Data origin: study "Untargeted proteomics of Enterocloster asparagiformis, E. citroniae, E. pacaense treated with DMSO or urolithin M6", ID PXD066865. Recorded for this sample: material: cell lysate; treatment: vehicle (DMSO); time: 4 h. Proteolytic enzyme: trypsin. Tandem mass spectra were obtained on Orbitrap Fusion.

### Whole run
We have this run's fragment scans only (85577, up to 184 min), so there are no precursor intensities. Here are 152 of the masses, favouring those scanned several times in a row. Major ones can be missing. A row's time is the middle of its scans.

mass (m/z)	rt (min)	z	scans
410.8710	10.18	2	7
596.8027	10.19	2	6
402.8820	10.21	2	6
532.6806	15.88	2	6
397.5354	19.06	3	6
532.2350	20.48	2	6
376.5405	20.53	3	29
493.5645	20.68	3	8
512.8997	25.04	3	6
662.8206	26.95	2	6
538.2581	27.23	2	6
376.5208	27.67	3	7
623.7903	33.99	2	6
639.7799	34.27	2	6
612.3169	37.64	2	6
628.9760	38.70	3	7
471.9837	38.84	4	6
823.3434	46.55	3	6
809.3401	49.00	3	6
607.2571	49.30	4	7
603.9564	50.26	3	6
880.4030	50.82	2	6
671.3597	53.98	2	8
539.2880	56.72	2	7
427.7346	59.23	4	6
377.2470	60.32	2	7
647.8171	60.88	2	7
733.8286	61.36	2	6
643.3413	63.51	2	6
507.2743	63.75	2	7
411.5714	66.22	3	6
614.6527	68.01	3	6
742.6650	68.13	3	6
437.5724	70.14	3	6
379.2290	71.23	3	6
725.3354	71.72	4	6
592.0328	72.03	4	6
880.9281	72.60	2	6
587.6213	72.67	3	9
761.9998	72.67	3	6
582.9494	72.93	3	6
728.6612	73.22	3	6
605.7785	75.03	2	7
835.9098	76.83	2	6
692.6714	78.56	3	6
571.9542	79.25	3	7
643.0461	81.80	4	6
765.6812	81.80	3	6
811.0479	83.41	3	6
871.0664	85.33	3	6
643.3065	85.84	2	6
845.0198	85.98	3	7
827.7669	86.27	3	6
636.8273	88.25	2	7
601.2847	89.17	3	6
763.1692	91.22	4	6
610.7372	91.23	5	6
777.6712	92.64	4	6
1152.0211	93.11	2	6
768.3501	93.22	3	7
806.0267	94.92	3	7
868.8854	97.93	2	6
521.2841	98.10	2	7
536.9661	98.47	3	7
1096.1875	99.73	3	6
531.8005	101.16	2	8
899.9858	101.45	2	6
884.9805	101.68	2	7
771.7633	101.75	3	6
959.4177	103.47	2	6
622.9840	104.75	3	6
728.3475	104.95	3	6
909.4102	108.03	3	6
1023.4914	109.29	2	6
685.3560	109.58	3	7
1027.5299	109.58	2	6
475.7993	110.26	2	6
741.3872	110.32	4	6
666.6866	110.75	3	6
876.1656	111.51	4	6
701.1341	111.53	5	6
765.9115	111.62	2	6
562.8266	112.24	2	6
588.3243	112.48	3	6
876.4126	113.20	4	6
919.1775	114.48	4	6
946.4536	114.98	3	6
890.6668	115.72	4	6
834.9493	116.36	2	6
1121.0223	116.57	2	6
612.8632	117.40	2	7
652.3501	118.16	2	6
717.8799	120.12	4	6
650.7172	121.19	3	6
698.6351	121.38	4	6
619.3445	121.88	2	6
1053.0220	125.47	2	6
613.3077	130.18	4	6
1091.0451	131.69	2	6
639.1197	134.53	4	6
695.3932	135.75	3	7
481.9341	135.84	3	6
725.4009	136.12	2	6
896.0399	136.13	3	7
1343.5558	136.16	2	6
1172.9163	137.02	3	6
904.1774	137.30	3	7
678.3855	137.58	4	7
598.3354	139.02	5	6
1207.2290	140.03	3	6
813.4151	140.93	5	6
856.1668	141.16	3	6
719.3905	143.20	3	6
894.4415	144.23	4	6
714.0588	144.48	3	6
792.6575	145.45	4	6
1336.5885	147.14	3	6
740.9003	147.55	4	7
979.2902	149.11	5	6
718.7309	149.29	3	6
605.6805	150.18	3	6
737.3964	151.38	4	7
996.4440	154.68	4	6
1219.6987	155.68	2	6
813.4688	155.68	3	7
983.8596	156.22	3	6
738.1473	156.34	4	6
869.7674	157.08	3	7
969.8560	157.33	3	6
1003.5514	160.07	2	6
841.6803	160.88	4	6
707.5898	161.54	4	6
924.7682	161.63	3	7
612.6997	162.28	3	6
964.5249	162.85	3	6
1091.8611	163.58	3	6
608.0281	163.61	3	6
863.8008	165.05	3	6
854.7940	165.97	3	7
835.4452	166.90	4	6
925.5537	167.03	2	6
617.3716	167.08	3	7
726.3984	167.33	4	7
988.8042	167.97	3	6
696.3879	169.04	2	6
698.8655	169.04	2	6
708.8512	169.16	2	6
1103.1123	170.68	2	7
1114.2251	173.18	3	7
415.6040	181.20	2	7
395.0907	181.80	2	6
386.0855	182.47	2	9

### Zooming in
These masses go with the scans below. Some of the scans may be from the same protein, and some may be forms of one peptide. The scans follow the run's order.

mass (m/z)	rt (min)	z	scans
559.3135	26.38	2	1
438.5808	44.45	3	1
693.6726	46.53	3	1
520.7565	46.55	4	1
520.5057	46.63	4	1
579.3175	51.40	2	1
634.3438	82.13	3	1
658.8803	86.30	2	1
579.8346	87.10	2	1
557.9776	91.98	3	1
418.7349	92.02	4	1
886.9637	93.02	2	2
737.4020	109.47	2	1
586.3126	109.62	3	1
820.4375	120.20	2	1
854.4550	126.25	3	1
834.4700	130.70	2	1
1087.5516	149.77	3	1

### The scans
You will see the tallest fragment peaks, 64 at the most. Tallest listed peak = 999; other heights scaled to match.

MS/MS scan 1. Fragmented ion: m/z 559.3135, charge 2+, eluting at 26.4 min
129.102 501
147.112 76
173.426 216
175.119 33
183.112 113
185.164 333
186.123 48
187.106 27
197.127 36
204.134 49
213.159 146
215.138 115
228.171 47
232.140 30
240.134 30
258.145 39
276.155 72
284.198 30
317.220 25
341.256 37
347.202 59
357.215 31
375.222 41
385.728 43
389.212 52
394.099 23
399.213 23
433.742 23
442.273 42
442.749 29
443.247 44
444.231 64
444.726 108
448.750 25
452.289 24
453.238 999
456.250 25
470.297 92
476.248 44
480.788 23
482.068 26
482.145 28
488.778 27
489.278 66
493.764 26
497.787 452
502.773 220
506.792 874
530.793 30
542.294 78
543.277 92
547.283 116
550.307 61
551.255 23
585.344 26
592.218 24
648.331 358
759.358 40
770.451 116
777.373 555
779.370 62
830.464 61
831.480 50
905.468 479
Likeliest peptide: IVKETAEATR, probability 0.99
Source protein: UPF0210 protein ABID13_004958 (ABID13_004958, A0AA41FGY4, Enterocloster citroniae)
Annotated peaks:
175.119 → y1
185.164 → a2
213.159 → b2
228.171 → internal VK
240.134 → internal KE-H2O
258.145 → internal KE
341.256 → b3
347.202 → y3
357.215 → internal VKE
444.231 → y8-H2O 2+
444.726 → y8-NH3 2+
452.289 → b4-H2O
453.238 → y8 2+
470.297 → b4
476.248 → y4
493.764 → y9-H2O 2+
502.773 → y9 2+
547.283 → y5
550.307 → precursor-H2O 2+
648.331 → y6
759.358 → y7-H2O
777.373 → y7
905.468 → y8

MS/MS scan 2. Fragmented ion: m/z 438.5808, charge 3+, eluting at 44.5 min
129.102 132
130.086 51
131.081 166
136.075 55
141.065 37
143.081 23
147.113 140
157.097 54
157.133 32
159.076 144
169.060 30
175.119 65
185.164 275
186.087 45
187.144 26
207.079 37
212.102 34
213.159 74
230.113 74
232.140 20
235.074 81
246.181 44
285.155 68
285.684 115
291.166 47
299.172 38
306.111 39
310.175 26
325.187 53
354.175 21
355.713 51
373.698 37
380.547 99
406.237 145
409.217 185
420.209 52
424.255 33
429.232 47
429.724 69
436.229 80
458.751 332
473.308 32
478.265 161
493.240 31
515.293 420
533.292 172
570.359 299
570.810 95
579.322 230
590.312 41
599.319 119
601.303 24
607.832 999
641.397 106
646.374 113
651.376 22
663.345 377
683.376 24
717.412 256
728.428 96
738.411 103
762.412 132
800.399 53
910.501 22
Likeliest peptide: VGQLVAQEASRR, probability 0.99
Source protein: UPF0210 protein ABID13_004958 (ABID13_004958, A0AA41FGY4, Enterocloster citroniae)
Annotated peaks:
129.102 → a2
157.097 → b2
175.119 → y1
285.155 → b3
299.172 → internal GQL
373.698 → y6 2+
409.217 → y7 2+
458.751 → y8 2+
515.293 → y9 2+
570.810 → y10-NH3 2+
579.322 → y10 2+
599.319 → y11-NH3 2+
601.303 → y5-NH3
607.832 → y11 2+
800.399 → y7-NH3
Apparently also in the isolation window: M[Oxidation]SAPNLVK (2+), giving y1 147.113, b2 235.074, y2 246.181, b3 306.111, y4 473.308, y5 570.359, y6 641.397, y7 728.428

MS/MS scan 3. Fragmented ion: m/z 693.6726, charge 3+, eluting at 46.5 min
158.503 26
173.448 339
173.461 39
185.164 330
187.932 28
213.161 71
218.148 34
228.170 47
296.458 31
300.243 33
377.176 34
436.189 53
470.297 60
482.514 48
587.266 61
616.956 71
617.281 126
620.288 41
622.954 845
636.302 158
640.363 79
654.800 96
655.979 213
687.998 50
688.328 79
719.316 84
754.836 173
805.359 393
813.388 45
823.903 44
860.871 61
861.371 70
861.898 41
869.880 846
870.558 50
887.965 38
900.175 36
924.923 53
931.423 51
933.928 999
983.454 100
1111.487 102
Relative to scan 1, the neutral mass is about 961.38 Da heavier. Recurring here: that scan's b2 and b4. Shifted by that mass, divided by the ion's charge: scan 1's y8 2+ to 933.928 (y17 2+ here), y9 2+ to 983.454 (y18 2+ here).
Likeliest peptide: IVKETAEATRDNDSLGC[+58.0055]AK, probability 0.90
Source protein: UPF0210 protein ABID13_004958 (ABID13_004958, A0AA41FGY4, Enterocloster citroniae)
Annotated peaks:
185.164 → a2
213.161 → b2
218.148 → y2
228.170 → internal VK
436.189 → y4
470.297 → b4
622.954 → y17 3+
636.302 → y6
654.800 → y12 2+
655.979 → y18 3+
687.998 → precursor-NH3 3+
688.328 → precursor-NH3 3+ isotope
719.316 → y13 2+
754.836 → y14 2+
805.359 → y15 2+
860.871 → y16-H2O 2+
861.371 → y16-NH3 2+
869.880 → y16 2+
924.923 → y17-H2O 2+
931.423 → b17 2+
933.928 → y17 2+
983.454 → y18 2+

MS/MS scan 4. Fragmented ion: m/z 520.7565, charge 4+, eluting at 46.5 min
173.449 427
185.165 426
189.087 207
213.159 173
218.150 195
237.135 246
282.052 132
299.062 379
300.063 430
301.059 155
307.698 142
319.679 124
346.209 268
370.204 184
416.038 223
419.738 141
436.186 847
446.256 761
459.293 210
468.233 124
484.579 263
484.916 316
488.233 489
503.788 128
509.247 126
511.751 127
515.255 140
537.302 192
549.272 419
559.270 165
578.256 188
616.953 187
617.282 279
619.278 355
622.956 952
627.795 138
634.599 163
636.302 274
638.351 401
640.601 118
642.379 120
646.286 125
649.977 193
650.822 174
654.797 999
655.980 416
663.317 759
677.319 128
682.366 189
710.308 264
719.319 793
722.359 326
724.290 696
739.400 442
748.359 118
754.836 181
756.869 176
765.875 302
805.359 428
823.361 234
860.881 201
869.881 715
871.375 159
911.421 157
Likeliest peptide: IVKETAEATRDNDSLGC[+58.0055]AK picked at isotope +1, probability 0.90
Source protein: UPF0210 protein ABID13_004958 (ABID13_004958, A0AA41FGY4, Enterocloster citroniae)
Annotated peaks:
185.165 → a2
213.159 → b2
218.150 → y2
436.186 → y4
549.272 → y5
619.278 → y11 2+
622.956 → y17 3+
636.302 → y6
642.379 → b6
646.286 → y12-NH3 2+
654.797 → y12 2+
655.980 → y18 3+
710.308 → y13-H2O 2+
719.319 → y13 2+
722.359 → b13 2+
754.836 → y14 2+
756.869 → b14-H2O 2+
765.875 → b14 2+
805.359 → y15 2+
860.881 → y16-H2O 2+
869.881 → y16 2+

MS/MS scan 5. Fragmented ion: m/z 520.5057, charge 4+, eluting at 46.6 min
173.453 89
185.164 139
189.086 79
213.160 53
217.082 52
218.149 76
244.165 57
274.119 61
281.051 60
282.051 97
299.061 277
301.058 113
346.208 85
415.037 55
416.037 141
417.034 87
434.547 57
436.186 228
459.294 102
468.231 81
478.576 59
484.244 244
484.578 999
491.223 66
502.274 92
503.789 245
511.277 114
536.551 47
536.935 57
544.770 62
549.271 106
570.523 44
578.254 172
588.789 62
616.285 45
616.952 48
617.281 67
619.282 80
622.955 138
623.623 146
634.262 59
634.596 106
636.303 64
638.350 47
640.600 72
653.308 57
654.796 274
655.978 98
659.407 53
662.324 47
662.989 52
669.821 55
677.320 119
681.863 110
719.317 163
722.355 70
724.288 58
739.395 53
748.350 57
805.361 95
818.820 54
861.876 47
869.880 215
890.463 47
The same neutral mass as scan 3, at another charge and at about the same time. Shared peaks include that scan's y4, y6, y12 2+, y13 2+, y15 2+, y16 2+, y17 3+ and y18 3+.
Likeliest peptide: IVKETAEATRDNDSLGC[+58.0055]AK, probability 0.90
Source protein: UPF0210 protein ABID13_004958 (ABID13_004958, A0AA41FGY4, Enterocloster citroniae)
Annotated peaks:
185.164 → a2
213.160 → b2
218.149 → y2
436.186 → y4
549.271 → y5
619.282 → y11 2+
622.955 → y17 3+
636.303 → y6
654.796 → y12 2+
655.978 → y18 3+
719.317 → y13 2+
722.355 → b13 2+
805.361 → y15 2+
869.880 → y16 2+

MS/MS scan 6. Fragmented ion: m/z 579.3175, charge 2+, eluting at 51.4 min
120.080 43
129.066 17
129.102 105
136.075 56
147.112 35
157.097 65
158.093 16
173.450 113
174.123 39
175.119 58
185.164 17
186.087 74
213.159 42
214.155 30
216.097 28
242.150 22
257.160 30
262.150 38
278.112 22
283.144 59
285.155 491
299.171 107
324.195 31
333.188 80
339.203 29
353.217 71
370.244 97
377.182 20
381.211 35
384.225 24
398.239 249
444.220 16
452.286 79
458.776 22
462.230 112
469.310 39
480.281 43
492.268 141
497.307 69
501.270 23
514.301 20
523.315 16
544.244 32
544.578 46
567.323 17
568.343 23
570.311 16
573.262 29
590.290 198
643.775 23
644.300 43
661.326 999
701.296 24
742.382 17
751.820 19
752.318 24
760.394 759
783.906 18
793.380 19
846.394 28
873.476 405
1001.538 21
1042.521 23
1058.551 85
Compared with scan 2, this peptide measures about 156.10 Da lighter. Recurring here: that scan's b2, b3 and y1. Moved by the same mass, divided by the ion's charge: scan 2's y10 2+ to 501.270 (y9 2+ here).
Likeliest peptide: VGQLVAQEASR, probability 0.99
Source protein: UPF0210 protein ABID13_004958 (ABID13_004958, A0AA41FGY4, Enterocloster citroniae)
Annotated peaks:
129.102 → a2
157.097 → b2
158.093 → y1-NH3
175.119 → y1
185.164 → internal LV-CO
186.087 → internal GQ
213.159 → internal LV
214.155 → internal QL-CO
242.150 → internal QL
257.160 → a3
262.150 → y2
285.155 → b3
299.171 → internal GQL
333.188 → y3
370.244 → a4
381.211 → b4-NH3
398.239 → b4
444.220 → y4-H2O
462.230 → y4
469.310 → a5
480.281 → b5-NH3
492.268 → y9-H2O 2+
497.307 → b5
501.270 → y9 2+
568.343 → b6
570.311 → precursor-H2O 2+
573.262 → y5-NH3
590.290 → y5
644.300 → y6-NH3
661.326 → y6
742.382 → y7-H2O
760.394 → y7
873.476 → y8
1001.538 → y9
1058.551 → y10

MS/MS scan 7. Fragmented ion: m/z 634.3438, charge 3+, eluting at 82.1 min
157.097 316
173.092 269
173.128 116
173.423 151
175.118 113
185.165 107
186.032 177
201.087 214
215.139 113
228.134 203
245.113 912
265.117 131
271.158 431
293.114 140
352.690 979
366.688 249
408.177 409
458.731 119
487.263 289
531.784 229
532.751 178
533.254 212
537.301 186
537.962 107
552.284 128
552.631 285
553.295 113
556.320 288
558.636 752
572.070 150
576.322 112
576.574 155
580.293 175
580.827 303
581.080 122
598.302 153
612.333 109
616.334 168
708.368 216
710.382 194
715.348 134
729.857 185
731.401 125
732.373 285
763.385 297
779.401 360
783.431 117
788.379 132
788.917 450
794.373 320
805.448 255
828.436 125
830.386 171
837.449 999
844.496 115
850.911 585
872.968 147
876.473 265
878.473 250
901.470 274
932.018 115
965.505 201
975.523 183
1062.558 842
Likeliest peptide: VGAPGTTAALAM[Oxidation]LNDQVKK, probability 0.90
Source protein: UPF0210 protein ABID13_004958 (ABID13_004958, A0AA41FGY4, Enterocloster citroniae)
Annotated peaks:
157.097 → b2
228.134 → b3
487.263 → y8-H2O 2+
531.784 → y9 2+
558.636 → y16 3+
708.368 → b9-H2O
731.401 → y6
788.917 → y15 2+
805.448 → y16-CH4SO 2+
828.436 → y16-H2O 2+
837.449 → y16 2+
844.496 → y7
872.968 → y17 2+
901.470 → y18 2+
1062.558 → y9

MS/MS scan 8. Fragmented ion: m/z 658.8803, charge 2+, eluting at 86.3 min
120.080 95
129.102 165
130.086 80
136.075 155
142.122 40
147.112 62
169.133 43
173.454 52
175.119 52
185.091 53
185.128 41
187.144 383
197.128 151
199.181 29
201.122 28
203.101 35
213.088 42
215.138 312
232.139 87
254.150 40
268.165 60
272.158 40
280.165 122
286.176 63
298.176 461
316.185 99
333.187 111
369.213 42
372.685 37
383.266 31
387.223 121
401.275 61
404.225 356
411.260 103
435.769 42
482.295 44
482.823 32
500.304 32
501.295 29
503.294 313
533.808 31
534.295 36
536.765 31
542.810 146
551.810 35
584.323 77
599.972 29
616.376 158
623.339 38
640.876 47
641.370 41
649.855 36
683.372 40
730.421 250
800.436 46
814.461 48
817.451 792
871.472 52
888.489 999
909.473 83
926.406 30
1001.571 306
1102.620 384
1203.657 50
Likeliest peptide: ITTLASNLVATGR, probability 0.99
Source protein: a variant or close relative of UPF0210 protein ABID13_004958 (ABID13_004958, A0AA41FGY4, Enterocloster citroniae)
Annotated peaks:
175.119 → y1
185.091 → internal TT-H2O
185.128 → internal LA
187.144 → a2
197.128 → b2-H2O
203.101 → internal TT
215.138 → b2
232.139 → y2
254.150 → internal LAS-H2O
268.165 → internal TLA-H2O
272.158 → internal LAS
286.176 → internal TLA
298.176 → b3-H2O
316.185 → b3
333.187 → y3
387.223 → internal TTLA
404.225 → y4
411.260 → b4-H2O
482.295 → b5-H2O
500.304 → b5
501.295 → y10 2+
503.294 → y5
542.810 → y11-H2O 2+
551.810 → y11 2+
616.376 → y6
683.372 → b7-H2O
730.421 → y7
814.461 → b8
817.451 → y8
888.489 → y9
1001.571 → y10
1102.620 → y11
1203.657 → y12

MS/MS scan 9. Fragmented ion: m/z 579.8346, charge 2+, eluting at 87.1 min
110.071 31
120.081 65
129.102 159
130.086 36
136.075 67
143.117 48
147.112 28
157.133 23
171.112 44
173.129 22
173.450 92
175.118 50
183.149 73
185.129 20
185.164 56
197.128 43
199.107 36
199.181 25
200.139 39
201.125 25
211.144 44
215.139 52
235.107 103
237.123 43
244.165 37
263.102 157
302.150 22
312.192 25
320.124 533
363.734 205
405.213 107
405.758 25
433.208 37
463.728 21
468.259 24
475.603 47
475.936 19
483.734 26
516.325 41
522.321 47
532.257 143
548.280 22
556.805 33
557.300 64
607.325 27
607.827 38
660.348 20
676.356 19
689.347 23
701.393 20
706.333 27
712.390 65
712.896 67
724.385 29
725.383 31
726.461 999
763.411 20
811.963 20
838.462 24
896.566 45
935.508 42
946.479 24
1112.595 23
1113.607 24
Likeliest peptide: DFGIPIVNKR, probability 0.99
Source protein: UPF0210 protein ABID13_004958 (ABID13_004958, A0AA41FGY4, Enterocloster citroniae)
Annotated peaks:
120.081 → F immonium
143.117 → internal GI-CO
171.112 → internal GI
175.118 → y1
183.149 → internal IP-CO
211.144 → internal IP
235.107 → a2
263.102 → b2
320.124 → b3
363.734 → y6 2+
405.213 → a4
433.208 → b4
516.325 → y4
522.321 → y9 2+
726.461 → y6
896.566 → y8

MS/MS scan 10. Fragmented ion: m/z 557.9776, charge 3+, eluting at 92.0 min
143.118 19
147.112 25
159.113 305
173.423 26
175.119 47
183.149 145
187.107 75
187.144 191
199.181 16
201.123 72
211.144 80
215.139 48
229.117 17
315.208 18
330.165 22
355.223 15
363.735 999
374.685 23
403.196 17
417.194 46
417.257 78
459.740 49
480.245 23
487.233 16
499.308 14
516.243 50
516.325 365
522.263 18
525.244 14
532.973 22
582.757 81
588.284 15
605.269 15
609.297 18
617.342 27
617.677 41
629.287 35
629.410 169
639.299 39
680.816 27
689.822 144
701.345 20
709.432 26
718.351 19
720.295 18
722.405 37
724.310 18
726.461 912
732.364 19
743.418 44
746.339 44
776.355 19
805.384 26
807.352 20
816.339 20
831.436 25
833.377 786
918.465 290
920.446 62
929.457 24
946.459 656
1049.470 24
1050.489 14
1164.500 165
Relative to scan 9, the neutral mass is about 513.26 Da heavier. Shared peaks include scan 9's y1, y4, y6 and y6 2+. Shifted by that mass: that scan's b2 to 776.355 (b6 here), b3 to 833.377 (b7 here), b4 to 946.459 (b8 here).
Likeliest peptide: DIERDFGIPIVNKR, probability 0.99
Source protein: UPF0210 protein ABID13_004958 (ABID13_004958, A0AA41FGY4, Enterocloster citroniae)
Annotated peaks:
175.119 → y1
183.149 → internal IP-CO
201.123 → a2
211.144 → internal IP
229.117 → b2
315.208 → y5 2+
330.165 → a3
355.223 → y6-NH3 2+
363.735 → y6 2+
417.194 → b7 2+
417.257 → y3
516.325 → y4
522.263 → b9 2+
629.287 → b5
629.410 → y5
709.432 → y6-NH3
722.405 → y12 2+
726.461 → y6
776.355 → b6
805.384 → a7
833.377 → b7
918.465 → a8
946.459 → b8

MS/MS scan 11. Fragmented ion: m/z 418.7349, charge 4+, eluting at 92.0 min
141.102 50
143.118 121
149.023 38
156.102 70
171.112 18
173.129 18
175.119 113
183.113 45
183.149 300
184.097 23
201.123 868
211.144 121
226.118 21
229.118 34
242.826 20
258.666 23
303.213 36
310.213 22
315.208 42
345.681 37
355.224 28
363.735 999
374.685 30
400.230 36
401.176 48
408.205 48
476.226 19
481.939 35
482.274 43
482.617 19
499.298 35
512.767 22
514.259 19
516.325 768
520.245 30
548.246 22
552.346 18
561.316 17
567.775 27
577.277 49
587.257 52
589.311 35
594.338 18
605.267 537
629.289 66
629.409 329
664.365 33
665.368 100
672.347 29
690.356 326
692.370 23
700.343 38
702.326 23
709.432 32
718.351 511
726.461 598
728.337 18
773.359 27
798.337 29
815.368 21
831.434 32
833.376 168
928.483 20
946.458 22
Same neutral mass as scan 10, at another charge and at about the same time. Recurring here: that scan's b7, b8, y1, y4, y5, y5 2+, y6 and y6 2+.
Likeliest peptide: DIERDFGIPIVNKR, probability 0.99
Source protein: UPF0210 protein ABID13_004958 (ABID13_004958, A0AA41FGY4, Enterocloster citroniae)
Annotated peaks:
143.118 → internal GI-CO
171.112 → internal GI
175.119 → y1
183.149 → internal IP-CO
201.123 → a2
211.144 → internal IP
229.118 → b2
242.826 → y6 3+
258.666 → y4 2+
303.213 → y2
310.213 → internal PIV
315.208 → y5 2+
355.224 → y6-NH3 2+
363.735 → y6 2+
400.230 → y3-NH3
401.176 → internal ERD
476.226 → internal RDFG
481.939 → y12 3+
482.274 → y12 3+ isotope
499.298 → y4-NH3
514.259 → b4
516.325 → y4
548.246 → internal ERDF
552.346 → internal PIVNK
629.289 → b5
629.409 → y5
709.432 → y6-NH3
726.461 → y6
815.368 → b7-H2O
833.376 → b7
946.458 → b8

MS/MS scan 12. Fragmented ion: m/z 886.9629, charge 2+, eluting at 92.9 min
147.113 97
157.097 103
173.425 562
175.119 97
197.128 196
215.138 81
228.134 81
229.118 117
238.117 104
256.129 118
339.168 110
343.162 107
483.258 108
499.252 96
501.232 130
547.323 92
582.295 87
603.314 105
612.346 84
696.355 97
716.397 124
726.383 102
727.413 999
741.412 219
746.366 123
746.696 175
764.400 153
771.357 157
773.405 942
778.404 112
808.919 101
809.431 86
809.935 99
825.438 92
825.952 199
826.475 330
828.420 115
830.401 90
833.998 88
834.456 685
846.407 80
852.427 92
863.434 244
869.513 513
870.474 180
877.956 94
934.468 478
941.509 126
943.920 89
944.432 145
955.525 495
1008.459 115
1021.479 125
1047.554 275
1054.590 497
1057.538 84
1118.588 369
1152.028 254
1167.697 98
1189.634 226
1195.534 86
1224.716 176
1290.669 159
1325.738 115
Compared with scan 7, the neutral mass is about 128.10 Da lighter. Recurring here: that scan's b2 and b3. Moved by the same mass, divided by the ion's charge: that scan's y6 to 603.314 (y5 here), y7 to 716.397 (y6 here), y9 to 934.468 (y8 here), y16 2+ to 773.405 (y15 2+ here), y17 2+ to 808.919 (y16 2+ here).
Likeliest peptide: VGAPGTTAALAM[Oxidation]LNDQVK, probability 0.99
Source protein: UPF0210 protein ABID13_004958 (ABID13_004958, A0AA41FGY4, Enterocloster citroniae)
Annotated peaks:
147.113 → y1
157.097 → b2
228.134 → b3
238.117 → internal PGT-H2O
256.129 → internal PGT
343.162 → internal LND
483.258 → b6
499.252 → internal PGTTAA
603.314 → y5
696.355 → y13 2+
716.397 → y6
726.383 → b9
764.400 → y15-H2O 2+
773.405 → y15 2+
808.919 → y16 2+
828.420 → y17-H2O 2+
846.407 → y7-NH3
863.434 → y7
870.474 → y8-CH4SO
877.956 → precursor-H2O 2+
934.468 → y8
1047.554 → y9
1054.590 → y10-CH4SO
1057.538 → b12
1118.588 → y10
1189.634 → y11
1290.669 → y12

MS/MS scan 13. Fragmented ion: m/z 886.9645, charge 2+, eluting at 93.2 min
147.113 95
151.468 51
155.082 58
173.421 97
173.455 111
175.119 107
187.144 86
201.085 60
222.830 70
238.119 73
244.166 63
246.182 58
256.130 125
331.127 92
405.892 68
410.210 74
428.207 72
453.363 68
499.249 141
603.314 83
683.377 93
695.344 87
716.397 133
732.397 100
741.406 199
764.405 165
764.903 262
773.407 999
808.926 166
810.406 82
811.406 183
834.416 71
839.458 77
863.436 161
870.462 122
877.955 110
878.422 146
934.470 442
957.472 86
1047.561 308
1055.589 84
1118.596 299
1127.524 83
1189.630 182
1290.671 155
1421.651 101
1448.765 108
The same precursor as scan 12 and at about the same time. Shared peaks include that scan's y7, y8, y9, y10, y11, y12, y15 2+ and y16 2+.
Likeliest peptide: VGAPGTTAALAM[Oxidation]LNDQVK, probability 0.99
Source protein: UPF0210 protein ABID13_004958 (ABID13_004958, A0AA41FGY4, Enterocloster citroniae)
Annotated peaks:
147.113 → y1
155.082 → internal PG
238.119 → internal PGT-H2O
246.182 → y2
256.130 → internal PGT
603.314 → y5
716.397 → y6
741.406 → y15-CH4SO 2+
764.405 → y15-H2O 2+
764.903 → y15-NH3 2+
773.407 → y15 2+
808.926 → y16 2+
839.458 → b10
863.436 → y7
877.955 → precursor-H2O 2+
934.470 → y8
1047.561 → y9
1118.596 → y10
1189.630 → y11
1290.671 → y12
1448.765 → y14

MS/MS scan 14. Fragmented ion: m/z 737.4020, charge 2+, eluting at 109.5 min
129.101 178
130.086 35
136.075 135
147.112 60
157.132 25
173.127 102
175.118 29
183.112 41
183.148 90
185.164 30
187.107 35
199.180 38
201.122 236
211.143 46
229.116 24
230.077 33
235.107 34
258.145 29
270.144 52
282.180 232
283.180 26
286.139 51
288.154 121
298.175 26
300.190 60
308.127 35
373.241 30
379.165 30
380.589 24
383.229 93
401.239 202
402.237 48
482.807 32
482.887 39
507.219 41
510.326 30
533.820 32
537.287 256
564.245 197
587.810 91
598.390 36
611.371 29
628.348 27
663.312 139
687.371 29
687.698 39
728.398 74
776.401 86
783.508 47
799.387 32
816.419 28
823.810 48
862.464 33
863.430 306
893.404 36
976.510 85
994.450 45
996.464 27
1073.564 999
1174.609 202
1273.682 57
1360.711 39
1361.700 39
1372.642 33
Likeliest peptide: ISVTPISLVGGAAC[+58.0055]K, probability 0.90
Source protein: UPF0210 protein ABID13_004958 (ABID13_004958, A0AA41FGY4, Enterocloster citroniae)
Annotated peaks:
129.101 → y1-H2O
130.086 → y1-NH3
147.112 → y1
173.127 → a2
183.112 → b2-H2O
183.148 → internal PI-CO
187.107 → internal SV
201.122 → b2
211.143 → internal PI
270.144 → internal SVT-H2O
282.180 → b3-H2O
288.154 → internal SVT
298.175 → internal VTP
300.190 → b3
308.127 → y2
373.241 → a4
379.165 → y3
383.229 → b4-H2O
401.239 → b4
507.219 → y5
510.326 → internal PISLV
537.287 → y11 2+
564.245 → y6
587.810 → y12 2+
611.371 → b6
663.312 → y7
728.398 → precursor-H2O 2+
776.401 → y8
863.430 → y9
976.510 → y10
1073.564 → y11
1174.609 → y12
1273.682 → y13
1360.711 → y14

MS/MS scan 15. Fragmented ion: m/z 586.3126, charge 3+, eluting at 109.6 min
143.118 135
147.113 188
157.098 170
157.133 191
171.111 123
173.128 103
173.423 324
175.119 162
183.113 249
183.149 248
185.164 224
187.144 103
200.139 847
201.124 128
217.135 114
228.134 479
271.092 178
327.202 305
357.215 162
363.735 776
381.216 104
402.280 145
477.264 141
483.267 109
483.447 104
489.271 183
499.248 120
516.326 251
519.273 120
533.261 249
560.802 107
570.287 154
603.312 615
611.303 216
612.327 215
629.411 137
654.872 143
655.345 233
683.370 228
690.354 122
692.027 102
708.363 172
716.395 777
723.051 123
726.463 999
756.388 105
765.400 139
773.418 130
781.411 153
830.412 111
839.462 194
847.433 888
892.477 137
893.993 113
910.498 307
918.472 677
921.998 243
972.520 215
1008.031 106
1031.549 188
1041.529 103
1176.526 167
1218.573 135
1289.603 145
Relative to scan 12, the neutral mass is about 16.00 Da lighter. Recurring here: that scan's b2, b3, y1, y5 and y6. Moved by the same mass, divided by the ion's charge: scan 12's b12 to 1041.529, y7 to 847.433, y8 to 918.472, y9 to 1031.549, y15 2+ to 765.400.
Likeliest peptide: VGAPGTTAALAMLNDQVK, probability 0.99
Source protein: UPF0210 protein ABID13_004958 (ABID13_004958, A0AA41FGY4, Enterocloster citroniae)
Annotated peaks:
147.113 → y1
157.098 → b2
200.139 → a3
228.134 → b3
357.215 → y3-NH3
489.271 → y4
499.248 → internal PGTTAA
603.312 → y5
655.345 → b8
708.363 → b9-H2O
716.395 → y6
756.388 → y15-H2O 2+
765.400 → y15 2+
830.412 → y7-NH3
839.462 → b10
847.433 → y7
892.477 → b11-H2O
910.498 → b11
918.472 → y8
1031.549 → y9
1041.529 → b12
Apparently also in the isolation window: NLVATGNDIERDFGIPIVNKR (4+), giving y1 175.119, b3 327.202, y4 516.326, y5 629.411, y6 726.463

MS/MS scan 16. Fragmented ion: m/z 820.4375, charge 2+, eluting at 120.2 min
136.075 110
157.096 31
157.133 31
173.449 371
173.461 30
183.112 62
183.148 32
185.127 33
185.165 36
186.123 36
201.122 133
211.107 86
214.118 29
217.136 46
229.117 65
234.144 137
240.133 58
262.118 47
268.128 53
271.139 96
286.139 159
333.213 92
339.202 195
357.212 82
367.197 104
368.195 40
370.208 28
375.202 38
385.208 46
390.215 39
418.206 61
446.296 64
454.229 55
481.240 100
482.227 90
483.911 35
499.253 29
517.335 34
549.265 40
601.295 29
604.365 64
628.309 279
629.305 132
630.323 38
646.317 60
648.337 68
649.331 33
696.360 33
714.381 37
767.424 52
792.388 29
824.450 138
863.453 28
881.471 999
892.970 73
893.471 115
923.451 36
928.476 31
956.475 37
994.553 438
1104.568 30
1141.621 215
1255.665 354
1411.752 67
Likeliest peptide: EVGVNFIGGYSALVSK, probability 0.99
Source protein: UPF0210 protein ABID13_004958 (ABID13_004958, A0AA41FGY4, Enterocloster citroniae)
Annotated peaks:
136.075 → Y immonium
157.096 → internal VG
157.133 → internal AL-CO
185.127 → internal AL
186.123 → internal VN-CO
201.122 → a2
211.107 → b2-H2O
214.118 → internal VN
229.117 → b2
234.144 → y2
262.118 → internal NF
268.128 → b3-H2O
271.139 → internal GVN
286.139 → b3
333.213 → y3
357.212 → a4
367.197 → b4-H2O
370.208 → internal VGVN
375.202 → internal NFI
385.208 → b4
418.206 → internal GVNF
446.296 → y4
481.240 → b5-H2O
482.227 → b5-NH3
499.253 → b5
517.335 → y5
604.365 → y6
628.309 → b6-H2O
646.317 → b6
767.424 → y7
824.450 → y8
863.453 → y9-H2O
881.471 → y9
994.553 → y10
1141.621 → y11
1255.665 → y12
1411.752 → y14

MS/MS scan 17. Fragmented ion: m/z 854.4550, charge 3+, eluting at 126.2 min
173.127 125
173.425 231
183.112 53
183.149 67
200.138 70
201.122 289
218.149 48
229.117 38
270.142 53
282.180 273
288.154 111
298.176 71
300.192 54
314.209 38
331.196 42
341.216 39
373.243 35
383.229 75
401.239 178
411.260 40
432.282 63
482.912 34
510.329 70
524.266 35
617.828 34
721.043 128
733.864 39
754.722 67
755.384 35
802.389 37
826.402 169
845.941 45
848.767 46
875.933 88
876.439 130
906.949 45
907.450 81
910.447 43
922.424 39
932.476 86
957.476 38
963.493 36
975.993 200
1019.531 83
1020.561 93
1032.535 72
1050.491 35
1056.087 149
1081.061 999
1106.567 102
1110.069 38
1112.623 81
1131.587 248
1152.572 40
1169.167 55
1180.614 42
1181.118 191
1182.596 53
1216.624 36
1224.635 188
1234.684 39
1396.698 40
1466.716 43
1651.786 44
Relative to scan 14, this peptide measures about 1087.55 Da heavier. Recurring here: scan 14's b2, b3 and b4. Shifted by that mass, divided by the ion's charge: that scan's y3 to 1466.716 (y13 here), y6 to 1651.786 (y16 here), y11 2+ to 1081.061 (y21 2+ here), y12 2+ to 1131.587 (y22 2+ here).
Likeliest peptide: ISVTPISLVGGAAC[+58.0055]KSPEDFVTIAK, probability 0.90
Source protein: a variant or close relative of UPF0210 protein ABID13_004958 (ABID13_004958, A0AA41FGY4, Enterocloster citroniae)
Annotated peaks:
173.127 → a2
183.112 → b2-H2O
200.138 → y2-H2O
201.122 → b2
218.149 → y2
270.142 → internal SVT-H2O
282.180 → b3-H2O
288.154 → internal SVT
298.176 → internal VTP
300.192 → b3
314.209 → y3-NH3
331.196 → y6-NH3 2+
373.243 → a4
383.229 → b4-H2O
401.239 → b4
411.260 → internal VTPI
432.282 → y4
510.329 → internal PISLV
617.828 → y11 2+
733.864 → y13 2+
754.722 → y22 3+
826.402 → y16 2+
848.767 → precursor-NH3 3+
875.933 → y17 2+
876.439 → b18-NH3 2+
932.476 → y18 2+
975.993 → y19 2+
1019.531 → y9
1032.535 → y20 2+
1081.061 → y21 2+
1106.567 → y10
1131.587 → y22 2+
1181.118 → y23 2+
1224.635 → y24 2+
1466.716 → y13
1651.786 → y16

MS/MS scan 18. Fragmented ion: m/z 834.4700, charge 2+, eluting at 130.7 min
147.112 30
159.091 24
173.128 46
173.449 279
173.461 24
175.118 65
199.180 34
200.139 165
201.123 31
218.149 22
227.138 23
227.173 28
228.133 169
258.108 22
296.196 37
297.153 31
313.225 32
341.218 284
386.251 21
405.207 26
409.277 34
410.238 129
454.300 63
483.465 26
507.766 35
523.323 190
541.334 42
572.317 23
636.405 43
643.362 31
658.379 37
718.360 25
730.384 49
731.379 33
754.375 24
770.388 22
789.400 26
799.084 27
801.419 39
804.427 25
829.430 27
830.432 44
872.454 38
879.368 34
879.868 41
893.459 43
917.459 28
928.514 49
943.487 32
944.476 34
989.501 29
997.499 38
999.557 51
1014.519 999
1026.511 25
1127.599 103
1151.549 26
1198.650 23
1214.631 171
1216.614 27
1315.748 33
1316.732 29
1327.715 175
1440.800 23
Likeliest peptide: NLILSIPQALAETER, probability 0.99
Source protein: UPF0210 protein ABID13_004958 (ABID13_004958, A0AA41FGY4, Enterocloster citroniae)
Annotated peaks:
173.128 → internal LS-CO
175.118 → y1
199.180 → internal LI-CO
200.139 → a2
201.123 → internal LS
227.173 → internal LI
228.133 → b2
297.153 → internal PQA
313.225 → a3
341.218 → b3
405.207 → y3
410.238 → internal IPQA
454.300 → b4
507.766 → y9 2+
523.323 → b5-H2O
541.334 → b5
636.405 → b6-H2O
789.400 → y7
917.459 → y8
997.499 → y9-NH3
1014.519 → y9
1127.599 → y10
1214.631 → y11
1327.715 → y12
1440.800 → y13

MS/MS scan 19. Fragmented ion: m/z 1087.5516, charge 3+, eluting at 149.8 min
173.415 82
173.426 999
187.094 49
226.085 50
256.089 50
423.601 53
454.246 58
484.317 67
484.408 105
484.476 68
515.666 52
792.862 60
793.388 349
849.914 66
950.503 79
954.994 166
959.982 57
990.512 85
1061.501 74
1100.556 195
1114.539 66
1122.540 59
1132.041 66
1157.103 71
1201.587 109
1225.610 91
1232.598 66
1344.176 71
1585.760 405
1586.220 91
Likeliest peptide: VGDTAEFGGLLGYAPIIPVNTFSC[+58.0055]EKFVTR picked at isotope +1, probability 0.60
Source protein: UPF0210 protein ABID13_004958 (ABID13_004958, A0AA41FGY4, Enterocloster citroniae), if the peptide is right
Annotated peaks:
793.388 → y13 2+
849.914 → y14 2+
954.994 → y16 2+
990.512 → y17 2+
1100.556 → y19 2+
1157.103 → y20 2+
1344.176 → y24 2+
1585.760 → y13

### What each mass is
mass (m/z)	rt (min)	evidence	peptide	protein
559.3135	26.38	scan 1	IVKETAEATR	UPF0210 protein ABID13_004958 (A0AA41FGY4)
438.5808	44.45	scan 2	VGQLVAQEASRR	UPF0210 protein ABID13_004958 (A0AA41FGY4)
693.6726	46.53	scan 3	IVKETAEATRDNDSLGC[+58.0055]AK	UPF0210 protein ABID13_004958 (A0AA41FGY4)
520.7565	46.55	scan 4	IVKETAEATRDNDSLGC[+58.0055]AK picked at isotope +1	UPF0210 protein ABID13_004958 (A0AA41FGY4)
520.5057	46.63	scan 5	IVKETAEATRDNDSLGC[+58.0055]AK	UPF0210 protein ABID13_004958 (A0AA41FGY4)
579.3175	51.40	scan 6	VGQLVAQEASR	UPF0210 protein ABID13_004958 (A0AA41FGY4)
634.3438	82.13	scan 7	VGAPGTTAALAM[Oxidation]LNDQVKK	UPF0210 protein ABID13_004958 (A0AA41FGY4)
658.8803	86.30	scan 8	ITTLASNLVATGR	a variant or close relative of UPF0210 protein ABID13_004958 (A0AA41FGY4)
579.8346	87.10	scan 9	DFGIPIVNKR	UPF0210 protein ABID13_004958 (A0AA41FGY4)
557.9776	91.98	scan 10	DIERDFGIPIVNKR	UPF0210 protein ABID13_004958 (A0AA41FGY4)
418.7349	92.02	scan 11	DIERDFGIPIVNKR	UPF0210 protein ABID13_004958 (A0AA41FGY4)
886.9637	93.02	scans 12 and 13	VGAPGTTAALAM[Oxidation]LNDQVK	UPF0210 protein ABID13_004958 (A0AA41FGY4)
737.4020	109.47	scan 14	ISVTPISLVGGAAC[+58.0055]K	UPF0210 protein ABID13_004958 (A0AA41FGY4)
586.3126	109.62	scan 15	VGAPGTTAALAMLNDQVK	UPF0210 protein ABID13_004958 (A0AA41FGY4)
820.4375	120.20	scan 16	EVGVNFIGGYSALVSK	UPF0210 protein ABID13_004958 (A0AA41FGY4)
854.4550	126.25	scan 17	ISVTPISLVGGAAC[+58.0055]KSPEDFVTIAK	a variant or close relative of UPF0210 protein ABID13_004958 (A0AA41FGY4)
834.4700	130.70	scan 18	NLILSIPQALAETER	UPF0210 protein ABID13_004958 (A0AA41FGY4)
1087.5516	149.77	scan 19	VGDTAEFGGLLGYAPIIPVNTFSC[+58.0055]EKFVTR picked at isotope +1 (uncertain)	UPF0210 protein ABID13_004958 (A0AA41FGY4), if the peptide is right

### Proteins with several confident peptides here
- Scans 1, 2, 3, 4, 5, 6, 7, 8, 9, 10, 11, 12, 13, 14, 15, 16, 17 and 18: 13 peptides of UPF0210 protein ABID13_004958 (ABID13_004958, A0AA41FGY4, Enterocloster citroniae) or of its close relatives. Scan 19 may belong here too.